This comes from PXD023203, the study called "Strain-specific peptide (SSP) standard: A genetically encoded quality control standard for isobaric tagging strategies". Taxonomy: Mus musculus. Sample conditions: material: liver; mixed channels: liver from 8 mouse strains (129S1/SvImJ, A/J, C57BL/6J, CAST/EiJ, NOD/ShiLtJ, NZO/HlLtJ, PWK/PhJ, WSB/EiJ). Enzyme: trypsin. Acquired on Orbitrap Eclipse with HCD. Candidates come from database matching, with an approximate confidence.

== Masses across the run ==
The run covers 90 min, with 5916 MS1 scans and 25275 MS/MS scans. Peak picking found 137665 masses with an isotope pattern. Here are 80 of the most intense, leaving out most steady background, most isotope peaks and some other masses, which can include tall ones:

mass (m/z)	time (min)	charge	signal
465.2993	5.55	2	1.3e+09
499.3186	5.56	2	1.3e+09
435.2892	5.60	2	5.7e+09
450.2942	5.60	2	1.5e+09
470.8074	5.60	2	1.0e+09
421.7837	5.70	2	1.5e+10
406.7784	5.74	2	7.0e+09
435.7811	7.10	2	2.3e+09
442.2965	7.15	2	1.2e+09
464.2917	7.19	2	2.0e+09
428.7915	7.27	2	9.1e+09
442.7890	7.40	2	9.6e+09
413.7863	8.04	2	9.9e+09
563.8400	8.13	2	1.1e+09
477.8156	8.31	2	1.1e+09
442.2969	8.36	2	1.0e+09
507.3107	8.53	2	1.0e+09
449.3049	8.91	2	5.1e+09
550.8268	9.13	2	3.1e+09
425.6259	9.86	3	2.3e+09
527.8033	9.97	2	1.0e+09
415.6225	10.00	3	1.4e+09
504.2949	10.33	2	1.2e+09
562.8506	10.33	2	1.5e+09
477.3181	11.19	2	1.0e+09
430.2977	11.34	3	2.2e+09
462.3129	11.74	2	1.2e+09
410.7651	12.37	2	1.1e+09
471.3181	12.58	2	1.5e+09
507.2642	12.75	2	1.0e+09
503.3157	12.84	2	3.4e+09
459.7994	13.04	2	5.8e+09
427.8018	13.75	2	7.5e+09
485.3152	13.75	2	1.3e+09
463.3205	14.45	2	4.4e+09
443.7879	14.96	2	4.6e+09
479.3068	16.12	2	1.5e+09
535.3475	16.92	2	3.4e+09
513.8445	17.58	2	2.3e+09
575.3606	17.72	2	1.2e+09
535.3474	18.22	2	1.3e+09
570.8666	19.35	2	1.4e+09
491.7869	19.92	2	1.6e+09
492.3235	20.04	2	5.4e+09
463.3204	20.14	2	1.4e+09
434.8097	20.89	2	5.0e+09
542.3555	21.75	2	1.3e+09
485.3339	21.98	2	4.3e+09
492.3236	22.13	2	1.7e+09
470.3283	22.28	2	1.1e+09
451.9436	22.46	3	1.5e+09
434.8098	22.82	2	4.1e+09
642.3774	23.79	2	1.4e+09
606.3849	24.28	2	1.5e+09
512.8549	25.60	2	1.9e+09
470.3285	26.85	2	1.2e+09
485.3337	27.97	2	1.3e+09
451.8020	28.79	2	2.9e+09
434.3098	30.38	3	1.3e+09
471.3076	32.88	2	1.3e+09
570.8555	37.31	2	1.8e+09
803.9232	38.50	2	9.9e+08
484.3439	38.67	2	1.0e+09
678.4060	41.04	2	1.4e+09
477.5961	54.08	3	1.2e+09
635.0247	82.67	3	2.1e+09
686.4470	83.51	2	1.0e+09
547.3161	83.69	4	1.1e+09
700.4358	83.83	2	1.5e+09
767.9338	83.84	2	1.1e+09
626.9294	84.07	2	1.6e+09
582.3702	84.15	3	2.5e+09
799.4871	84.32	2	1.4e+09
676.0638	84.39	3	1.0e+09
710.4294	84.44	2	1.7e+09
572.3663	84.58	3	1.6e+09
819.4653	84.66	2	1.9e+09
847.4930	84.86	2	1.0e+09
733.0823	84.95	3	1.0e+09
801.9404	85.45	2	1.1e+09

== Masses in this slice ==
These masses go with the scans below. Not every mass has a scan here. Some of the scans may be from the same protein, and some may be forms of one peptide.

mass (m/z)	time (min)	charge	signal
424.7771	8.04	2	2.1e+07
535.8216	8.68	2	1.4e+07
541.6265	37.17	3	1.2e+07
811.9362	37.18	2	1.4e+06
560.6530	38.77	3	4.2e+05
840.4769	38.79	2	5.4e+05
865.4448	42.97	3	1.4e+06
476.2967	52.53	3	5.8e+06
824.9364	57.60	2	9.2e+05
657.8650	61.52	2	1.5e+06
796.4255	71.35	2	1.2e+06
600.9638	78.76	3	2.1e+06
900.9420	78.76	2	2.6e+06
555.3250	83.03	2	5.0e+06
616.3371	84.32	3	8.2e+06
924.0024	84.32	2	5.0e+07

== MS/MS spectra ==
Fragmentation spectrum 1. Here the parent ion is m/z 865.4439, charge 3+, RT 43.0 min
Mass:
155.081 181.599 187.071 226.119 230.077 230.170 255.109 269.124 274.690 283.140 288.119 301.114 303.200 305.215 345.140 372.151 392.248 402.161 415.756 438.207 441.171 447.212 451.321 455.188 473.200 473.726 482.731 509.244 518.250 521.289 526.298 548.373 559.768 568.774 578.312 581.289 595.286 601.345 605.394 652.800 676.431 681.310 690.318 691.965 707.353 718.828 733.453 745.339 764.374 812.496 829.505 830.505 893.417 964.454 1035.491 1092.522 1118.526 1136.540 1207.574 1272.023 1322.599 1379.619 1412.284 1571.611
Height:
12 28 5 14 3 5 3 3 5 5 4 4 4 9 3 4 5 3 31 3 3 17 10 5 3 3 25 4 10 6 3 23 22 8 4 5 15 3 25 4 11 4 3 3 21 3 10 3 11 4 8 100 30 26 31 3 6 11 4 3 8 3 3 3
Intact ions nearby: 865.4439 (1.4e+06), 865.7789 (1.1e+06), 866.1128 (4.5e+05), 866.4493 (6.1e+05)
Interpretation: (+304.21)-SEGEGEAATADGGAASVPGAGPK(+304.21), almost certain, 99%
Identified fragments: PG internal = 155.081, EG internal = 187.071, PGA internal = 226.119, DGG internal = 230.077, y2^2+ = 274.690, PGAG internal = 283.140, TAD internal = 288.119, ADGG internal = 301.114, y3^2+ = 303.200, cleaved tag = 305.215, TADG internal = 345.140, b1 = 392.248, y6^2+ = 415.756, y1 = 451.321, b2 = 521.289, y2 = 548.373, b3 = 578.312, y3 = 605.394, y4 = 676.431, b4 = 707.353, y5 = 733.453, b5 = 764.374, y6 = 830.505, b6 = 893.417, b7 = 964.454, b8 = 1035.491, b9-H2O = 1118.526, b9 = 1136.540, b10 = 1207.574, b11 = 1322.599, b12 = 1379.619

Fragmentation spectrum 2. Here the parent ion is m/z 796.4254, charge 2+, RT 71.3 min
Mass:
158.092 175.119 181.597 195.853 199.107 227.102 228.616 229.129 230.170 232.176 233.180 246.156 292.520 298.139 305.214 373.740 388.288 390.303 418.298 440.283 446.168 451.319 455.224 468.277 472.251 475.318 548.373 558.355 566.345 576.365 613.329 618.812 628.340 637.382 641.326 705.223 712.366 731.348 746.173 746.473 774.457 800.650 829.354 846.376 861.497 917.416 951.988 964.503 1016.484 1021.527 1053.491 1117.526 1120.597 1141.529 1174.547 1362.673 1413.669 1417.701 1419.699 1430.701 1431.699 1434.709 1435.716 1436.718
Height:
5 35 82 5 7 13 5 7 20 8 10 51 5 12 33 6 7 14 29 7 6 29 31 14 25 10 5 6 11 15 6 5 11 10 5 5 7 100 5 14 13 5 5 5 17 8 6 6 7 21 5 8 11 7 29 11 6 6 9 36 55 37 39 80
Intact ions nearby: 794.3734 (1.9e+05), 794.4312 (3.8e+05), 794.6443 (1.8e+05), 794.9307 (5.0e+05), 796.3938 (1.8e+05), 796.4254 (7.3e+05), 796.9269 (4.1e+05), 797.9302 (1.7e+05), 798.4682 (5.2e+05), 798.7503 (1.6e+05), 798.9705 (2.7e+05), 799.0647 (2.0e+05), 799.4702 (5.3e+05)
Interpretation: (+304.21)-LGTVADCGVPEAR, almost certain, 99%
Identified fragments: y1-NH3 = 158.092, y1 = 175.119, PE-CO internal = 199.107, PE internal = 227.102, y2-NH3 = 229.129, y2 = 246.156, PEA internal = 298.139, cleaved tag = 305.214, a1 = 390.303, b1 = 418.298, y4-NH3 = 455.224, y4 = 472.251, b2 = 475.318, a3 = 548.373, b3-H2O = 558.355, b3 = 576.365, y6 = 628.340, y7 = 731.348, b5 = 746.473, y8-NH3 = 829.354, y8 = 846.376, b6 = 861.497, y9 = 917.416, b7 = 964.503, y10 = 1016.484, b8 = 1021.527, y11 = 1117.526, b9 = 1120.597, y12 = 1174.547

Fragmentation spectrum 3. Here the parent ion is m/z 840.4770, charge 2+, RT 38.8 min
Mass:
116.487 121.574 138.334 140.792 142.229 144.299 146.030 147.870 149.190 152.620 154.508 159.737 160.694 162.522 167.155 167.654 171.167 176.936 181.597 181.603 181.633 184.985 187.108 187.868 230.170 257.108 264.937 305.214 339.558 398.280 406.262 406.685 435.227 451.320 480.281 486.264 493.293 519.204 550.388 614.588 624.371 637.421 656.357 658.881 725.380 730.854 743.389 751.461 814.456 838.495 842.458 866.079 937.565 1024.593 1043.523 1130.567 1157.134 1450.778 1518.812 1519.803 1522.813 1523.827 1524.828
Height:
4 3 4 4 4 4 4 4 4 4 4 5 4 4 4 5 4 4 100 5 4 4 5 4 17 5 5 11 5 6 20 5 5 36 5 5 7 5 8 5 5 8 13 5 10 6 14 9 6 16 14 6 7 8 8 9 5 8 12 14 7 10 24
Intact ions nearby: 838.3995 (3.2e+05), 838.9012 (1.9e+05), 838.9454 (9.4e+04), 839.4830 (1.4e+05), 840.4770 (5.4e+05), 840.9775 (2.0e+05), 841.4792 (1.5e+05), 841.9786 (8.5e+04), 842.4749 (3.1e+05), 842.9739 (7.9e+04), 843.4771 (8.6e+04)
Interpretation: (+304.21)-TSYSVSNSVK(+304.21), almost certain, 99%
Identified fragments: cleaved tag = 305.214, b1 = 406.262, y1 = 451.320, b2 = 493.293, y2 = 550.388, y3 = 637.421, b3 = 656.357, b4-H2O = 725.380, b4 = 743.389, y4 = 751.461, a5 = 814.456, y5 = 838.495, b5 = 842.458, y6 = 937.565, y7 = 1024.593, b7 = 1043.523, b8 = 1130.567

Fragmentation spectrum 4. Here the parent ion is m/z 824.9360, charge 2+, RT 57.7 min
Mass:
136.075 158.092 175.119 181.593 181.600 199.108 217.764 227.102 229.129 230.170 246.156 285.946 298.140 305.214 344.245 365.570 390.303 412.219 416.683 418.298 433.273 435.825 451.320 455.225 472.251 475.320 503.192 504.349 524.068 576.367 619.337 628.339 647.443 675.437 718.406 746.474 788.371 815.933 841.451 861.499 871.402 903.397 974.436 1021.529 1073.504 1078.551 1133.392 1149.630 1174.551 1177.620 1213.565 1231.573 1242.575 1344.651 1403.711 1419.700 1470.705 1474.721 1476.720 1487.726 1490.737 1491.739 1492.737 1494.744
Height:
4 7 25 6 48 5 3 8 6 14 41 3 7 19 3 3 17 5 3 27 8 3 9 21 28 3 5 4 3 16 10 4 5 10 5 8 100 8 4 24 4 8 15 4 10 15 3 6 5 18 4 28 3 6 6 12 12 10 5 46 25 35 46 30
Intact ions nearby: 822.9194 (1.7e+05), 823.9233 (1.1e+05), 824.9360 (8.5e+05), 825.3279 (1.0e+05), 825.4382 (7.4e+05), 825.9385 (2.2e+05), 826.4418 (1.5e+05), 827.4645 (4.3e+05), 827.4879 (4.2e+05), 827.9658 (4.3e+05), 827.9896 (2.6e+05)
Against scan 2, the neutral mass is about 57.02 Da heavier. Shared peaks include scan 2's b2, b3, b5, b6, y1, y2, y4 and y6. Shifted by that mass: that scan's b7 to 1021.529, b8 to 1078.551, b9 to 1177.620, y7 to 788.371, y8 to 903.397.
Interpretation: (+304.21)-LGTVADC(+57.02)GVPEAR, almost certain, 99%
Identified fragments: y1-NH3 = 158.092, y1 = 175.119, PE-CO internal = 199.108, PE internal = 227.102, y2-NH3 = 229.129, y2 = 246.156, PEA internal = 298.140, cleaved tag = 305.214, a1 = 390.303, b1 = 418.298, y4-NH3 = 455.225, y4 = 472.251, b2 = 475.320, b3 = 576.367, y6 = 628.339, a4 = 647.443, b4 = 675.437, b5 = 746.474, y7 = 788.371, prec-H2O^2+ = 815.933, b6 = 861.499, y8 = 903.397, y9 = 974.436, b7 = 1021.529, y10 = 1073.504, b8 = 1078.551, a9 = 1149.630, y11 = 1174.551, b9 = 1177.620, y12-H2O = 1213.565, y12 = 1231.573, b11 = 1403.711

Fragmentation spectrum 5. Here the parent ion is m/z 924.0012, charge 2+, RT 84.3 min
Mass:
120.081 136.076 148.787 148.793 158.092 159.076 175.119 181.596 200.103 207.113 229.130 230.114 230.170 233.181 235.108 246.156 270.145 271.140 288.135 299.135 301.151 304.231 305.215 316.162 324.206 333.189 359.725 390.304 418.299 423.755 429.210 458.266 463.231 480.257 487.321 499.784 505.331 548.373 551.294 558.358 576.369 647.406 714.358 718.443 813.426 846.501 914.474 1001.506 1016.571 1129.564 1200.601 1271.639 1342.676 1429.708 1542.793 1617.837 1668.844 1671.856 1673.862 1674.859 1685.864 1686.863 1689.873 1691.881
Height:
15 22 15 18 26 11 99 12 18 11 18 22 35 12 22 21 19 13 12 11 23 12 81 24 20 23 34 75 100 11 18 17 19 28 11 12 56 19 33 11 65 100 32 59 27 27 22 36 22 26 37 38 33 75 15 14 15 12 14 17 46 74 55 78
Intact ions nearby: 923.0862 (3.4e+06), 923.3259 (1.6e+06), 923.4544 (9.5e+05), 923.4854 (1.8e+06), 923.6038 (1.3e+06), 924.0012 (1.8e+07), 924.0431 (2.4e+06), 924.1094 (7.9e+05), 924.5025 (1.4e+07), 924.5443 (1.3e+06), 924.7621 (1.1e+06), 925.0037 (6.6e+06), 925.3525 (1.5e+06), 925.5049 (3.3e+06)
Interpretation: (+304.21)-LSAAAQSTVYAFSAR, almost certain, 99%
Identified fragments: imm F = 120.081, imm Y = 136.076, y1-NH3 = 158.092, SA internal = 159.076, y1 = 175.119, AQ internal = 200.103, YA-CO internal = 207.113, y2-NH3 = 229.130, SAA internal = 230.114, YA internal = 235.108, y2 = 246.156, AAQ internal = 271.140, SAAA internal = 301.151, cleaved tag = 305.215, y3-NH3 = 316.162, y3 = 333.189, a1 = 390.304, b1 = 418.299, y4-NH3 = 463.231, y4 = 480.257, b2-H2O = 487.321, b2 = 505.331, a3 = 548.373, y5 = 551.294, b3-H2O = 558.358, b3 = 576.369, b4 = 647.406, y6 = 714.358, b5 = 718.443, y7 = 813.426, b6 = 846.501, y8 = 914.474, y9 = 1001.506, b8-H2O = 1016.571, y10 = 1129.564, y11 = 1200.601, y12 = 1271.639, y13 = 1342.676, y14 = 1429.708

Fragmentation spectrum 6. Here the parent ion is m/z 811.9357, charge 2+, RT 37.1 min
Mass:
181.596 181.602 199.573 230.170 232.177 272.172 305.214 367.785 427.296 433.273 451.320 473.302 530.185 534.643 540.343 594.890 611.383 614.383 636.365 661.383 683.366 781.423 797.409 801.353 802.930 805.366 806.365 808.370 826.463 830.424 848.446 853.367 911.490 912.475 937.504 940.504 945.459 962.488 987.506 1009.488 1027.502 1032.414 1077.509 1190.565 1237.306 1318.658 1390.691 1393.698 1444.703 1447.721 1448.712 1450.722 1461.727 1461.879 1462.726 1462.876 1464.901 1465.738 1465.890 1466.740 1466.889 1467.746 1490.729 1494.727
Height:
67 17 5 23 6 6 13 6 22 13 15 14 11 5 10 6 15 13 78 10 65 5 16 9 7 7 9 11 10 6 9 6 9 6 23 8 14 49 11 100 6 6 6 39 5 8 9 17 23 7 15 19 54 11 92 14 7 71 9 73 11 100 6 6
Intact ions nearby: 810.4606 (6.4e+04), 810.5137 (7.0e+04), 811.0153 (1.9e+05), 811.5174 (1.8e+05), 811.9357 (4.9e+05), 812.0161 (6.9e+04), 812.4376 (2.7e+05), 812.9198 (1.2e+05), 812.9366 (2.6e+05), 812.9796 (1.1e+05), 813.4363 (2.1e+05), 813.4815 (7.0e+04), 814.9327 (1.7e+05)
Interpretation: (+304.21)-QIDNPDYK(+304.21) and a sodium ion in place of a proton (+21.982 Da), position not fixed by the fragments, highly likely, 90%
Identified fragments: cleaved tag = 305.214, b1 = 433.273, y1 = 451.320, y2 = 614.383, b3 = 683.366, b4 = 797.409, prec-H2O^2+ = 802.930, y4 = 826.463, y5 = 940.504, b6 = 1009.488, y6 = 1077.509

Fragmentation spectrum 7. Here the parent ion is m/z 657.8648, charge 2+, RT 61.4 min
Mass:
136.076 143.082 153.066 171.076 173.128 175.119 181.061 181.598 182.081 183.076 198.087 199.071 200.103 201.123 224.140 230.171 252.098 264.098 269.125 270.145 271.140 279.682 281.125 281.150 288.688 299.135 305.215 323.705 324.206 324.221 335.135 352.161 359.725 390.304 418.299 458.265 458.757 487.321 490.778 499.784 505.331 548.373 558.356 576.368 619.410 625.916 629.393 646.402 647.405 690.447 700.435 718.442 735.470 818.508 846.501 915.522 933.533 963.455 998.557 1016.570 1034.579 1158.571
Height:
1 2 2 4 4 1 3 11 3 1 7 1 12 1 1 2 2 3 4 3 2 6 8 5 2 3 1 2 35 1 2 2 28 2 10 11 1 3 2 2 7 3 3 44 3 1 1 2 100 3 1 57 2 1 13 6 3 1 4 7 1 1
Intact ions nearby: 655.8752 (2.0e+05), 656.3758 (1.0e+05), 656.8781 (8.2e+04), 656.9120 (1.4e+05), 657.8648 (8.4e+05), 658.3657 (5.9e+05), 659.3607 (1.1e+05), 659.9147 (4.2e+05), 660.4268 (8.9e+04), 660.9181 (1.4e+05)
Compared with scan 5, this peptide measures about 532.27 Da lighter. Recurring here: that scan's b1, b2, b3, b4, b5 and b6. Shifted by that mass: scan 5's y6 to 182.081 (y1 here), y7 to 281.150 (y2 here).
Interpretation: (+304.21)-LSAAAQSTVY, almost certain, 99%
Identified fragments: imm Y = 136.076, AA internal = 143.082, TV-CO internal = 173.128, y1 = 182.081, AQ internal = 200.103, TV internal = 201.123, AAQ internal = 271.140, y2 = 281.150, cleaved tag = 305.215, a1 = 390.304, b1 = 418.299, b2-H2O = 487.321, b2 = 505.331, a3 = 548.373, b3-H2O = 558.356, b3 = 576.368, a4 = 619.410, b4-H2O = 629.393, b4 = 647.405, a5 = 690.447, b5-H2O = 700.435, b5 = 718.442, a6 = 818.508, b6 = 846.501, b7-H2O = 915.522, b7 = 933.533, b8-H2O = 1016.570, b8 = 1034.579

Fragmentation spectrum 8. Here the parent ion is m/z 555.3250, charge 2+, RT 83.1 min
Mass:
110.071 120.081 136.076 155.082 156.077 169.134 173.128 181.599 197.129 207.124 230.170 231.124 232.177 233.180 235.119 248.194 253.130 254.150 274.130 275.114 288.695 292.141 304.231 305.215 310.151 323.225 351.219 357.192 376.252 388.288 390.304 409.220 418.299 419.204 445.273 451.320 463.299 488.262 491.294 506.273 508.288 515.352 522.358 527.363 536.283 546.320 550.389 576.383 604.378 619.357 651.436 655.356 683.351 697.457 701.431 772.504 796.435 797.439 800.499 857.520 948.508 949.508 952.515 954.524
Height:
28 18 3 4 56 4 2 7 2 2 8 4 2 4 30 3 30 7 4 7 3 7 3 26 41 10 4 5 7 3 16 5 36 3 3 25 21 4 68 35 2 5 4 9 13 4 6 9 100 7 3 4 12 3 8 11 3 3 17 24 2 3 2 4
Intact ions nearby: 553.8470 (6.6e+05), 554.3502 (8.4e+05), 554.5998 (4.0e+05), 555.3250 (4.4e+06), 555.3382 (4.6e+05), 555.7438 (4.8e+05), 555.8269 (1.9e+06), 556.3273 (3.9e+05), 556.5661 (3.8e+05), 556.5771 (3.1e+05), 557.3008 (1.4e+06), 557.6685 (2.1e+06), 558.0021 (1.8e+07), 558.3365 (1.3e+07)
Interpretation: (+304.21)-WLPVGPH, almost certain, 99%
Identified fragments: imm H = 110.071, GP internal = 155.082, y1 = 156.077, PV-CO internal = 169.134, PV internal = 197.129, y2-H2O = 235.119, y2 = 253.130, PVG internal = 254.150, y3-H2O = 292.141, cleaved tag = 305.215, y3 = 310.151, y4 = 409.220, a1 = 463.299, b1 = 491.294, y5 = 506.273, prec-H2O^2+ = 546.320, a2 = 576.383, b2 = 604.378, y6 = 619.357, b3 = 701.431, a4 = 772.504, b4 = 800.499, b5 = 857.520

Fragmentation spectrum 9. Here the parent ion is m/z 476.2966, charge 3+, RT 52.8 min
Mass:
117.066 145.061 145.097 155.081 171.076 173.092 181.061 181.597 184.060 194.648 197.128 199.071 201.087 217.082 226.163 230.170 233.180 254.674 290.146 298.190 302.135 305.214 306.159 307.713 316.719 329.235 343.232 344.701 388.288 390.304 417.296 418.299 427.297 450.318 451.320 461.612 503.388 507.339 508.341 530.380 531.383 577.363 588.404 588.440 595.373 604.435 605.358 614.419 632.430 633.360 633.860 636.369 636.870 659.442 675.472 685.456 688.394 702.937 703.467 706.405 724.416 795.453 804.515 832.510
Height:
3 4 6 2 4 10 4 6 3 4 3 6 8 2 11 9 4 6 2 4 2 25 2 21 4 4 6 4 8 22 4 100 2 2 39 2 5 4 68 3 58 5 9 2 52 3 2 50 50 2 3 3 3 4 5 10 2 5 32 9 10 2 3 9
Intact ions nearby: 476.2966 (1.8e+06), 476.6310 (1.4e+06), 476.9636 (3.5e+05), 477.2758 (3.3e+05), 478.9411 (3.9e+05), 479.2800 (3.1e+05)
Interpretation: (+304.21)-IITAESGK(+304.21), almost certain, 99%
Identified fragments: SG-CO internal = 117.066, SG internal = 145.061, TA-CO internal = 145.097, TA-H2O internal = 155.081, TA internal = 173.092, ES-H2O internal = 199.071, AE internal = 201.087, ES internal = 217.082, y1^2+ = 226.163, y2^2+ = 254.674, y3^2+ = 298.190, TAE internal = 302.135, cleaved tag = 305.214, a1 = 390.304, b1 = 418.299, y1 = 451.320, a2 = 503.388, y2 = 508.341, b2 = 531.383, y3-H2O = 577.363, y3 = 595.373, a3 = 604.435, b3-H2O = 614.419, b3 = 632.430, a4 = 675.472, b4-H2O = 685.456, b4 = 703.467, y4-H2O = 706.405, y4 = 724.416, y5 = 795.453, a5 = 804.515, b5 = 832.510

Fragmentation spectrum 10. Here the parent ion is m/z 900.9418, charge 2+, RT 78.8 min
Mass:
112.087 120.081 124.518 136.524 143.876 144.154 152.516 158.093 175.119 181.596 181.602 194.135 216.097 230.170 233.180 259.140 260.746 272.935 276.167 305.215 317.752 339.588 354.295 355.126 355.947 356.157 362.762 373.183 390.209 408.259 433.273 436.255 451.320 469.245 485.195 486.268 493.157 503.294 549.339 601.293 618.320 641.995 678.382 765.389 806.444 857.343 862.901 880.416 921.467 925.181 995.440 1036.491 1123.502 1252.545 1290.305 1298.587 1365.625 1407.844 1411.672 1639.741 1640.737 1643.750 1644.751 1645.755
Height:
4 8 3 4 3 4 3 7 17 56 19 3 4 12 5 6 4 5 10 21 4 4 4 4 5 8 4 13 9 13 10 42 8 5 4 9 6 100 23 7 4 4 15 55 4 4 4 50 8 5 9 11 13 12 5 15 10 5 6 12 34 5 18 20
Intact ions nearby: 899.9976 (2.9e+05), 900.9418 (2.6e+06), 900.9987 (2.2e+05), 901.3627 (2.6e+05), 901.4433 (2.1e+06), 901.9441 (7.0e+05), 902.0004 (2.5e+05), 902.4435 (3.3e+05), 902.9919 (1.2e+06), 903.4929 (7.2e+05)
Interpretation: (+304.21)-MIEQDDFDINTR, almost certain, 99%
Identified fragments: imm R-NH3 = 112.087, imm F = 120.081, y1-NH3 = 158.093, y1 = 175.119, NT internal = 216.097, y2-NH3 = 259.140, y2 = 276.167, cleaved tag = 305.215, y3-NH3 = 373.183, y3 = 390.209, a1 = 408.259, b1 = 436.255, y4-NH3 = 486.268, DDFD internal = 493.157, y4 = 503.294, b2 = 549.339, y5-NH3 = 601.293, y5 = 618.320, b3 = 678.382, y6 = 765.389, b4 = 806.444, y7 = 880.416, b5 = 921.467, y8 = 995.440, b6 = 1036.491, y9 = 1123.502, y10 = 1252.545, b8 = 1298.587, y11 = 1365.625, b9 = 1411.672

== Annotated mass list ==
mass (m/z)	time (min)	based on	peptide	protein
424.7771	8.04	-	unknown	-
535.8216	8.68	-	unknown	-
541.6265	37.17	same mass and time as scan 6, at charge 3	(+304.21)-QIDNPDYK(+304.21), carrying a sodium ion in place of a proton (+21.982 Da) at an undetermined site	Calr
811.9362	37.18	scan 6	(+304.21)-QIDNPDYK(+304.21) with a sodium ion in place of a proton (+21.982 Da) (unlocalised)	Calr
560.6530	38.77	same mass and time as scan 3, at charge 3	(+304.21)-TSYSVSNSVK(+304.21)	Ctsb
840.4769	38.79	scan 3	(+304.21)-TSYSVSNSVK(+304.21)	Ctsb
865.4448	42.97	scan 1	(+304.21)-SEGEGEAATADGGAASVPGAGPK(+304.21)	Babam1
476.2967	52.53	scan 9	(+304.21)-IITAESGK(+304.21)	Aldh5a1
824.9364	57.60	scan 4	(+304.21)-LGTVADC(+57.02)GVPEAR	Aldh5a1
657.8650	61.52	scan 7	(+304.21)-LSAAAQSTVY	Gpx1
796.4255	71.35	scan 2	(+304.21)-LGTVADCGVPEAR	Aldh5a1
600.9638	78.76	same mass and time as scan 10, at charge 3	(+304.21)-MIEQDDFDINTR	Gne
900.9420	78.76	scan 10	(+304.21)-MIEQDDFDINTR	Gne
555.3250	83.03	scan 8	(+304.21)-WLPVGPH	Tmt1b
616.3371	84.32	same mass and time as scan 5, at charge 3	(+304.21)-LSAAAQSTVYAFSAR	Gpx1
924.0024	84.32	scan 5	(+304.21)-LSAAAQSTVYAFSAR	Gpx1

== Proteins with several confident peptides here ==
- Scans 2, 4 and 9: 2 peptides of Succinate-semialdehyde dehydrogenase, mitochondrial (Aldh5a1, Q8BWF0). These scans cover residues 75-87 and 129-136 of its 523 residues.
- Scans 5 and 7: 2 peptides of Glutathione peroxidase 1 (Gpx1, P11352). These scans cover residues 6-20 of its 201 residues.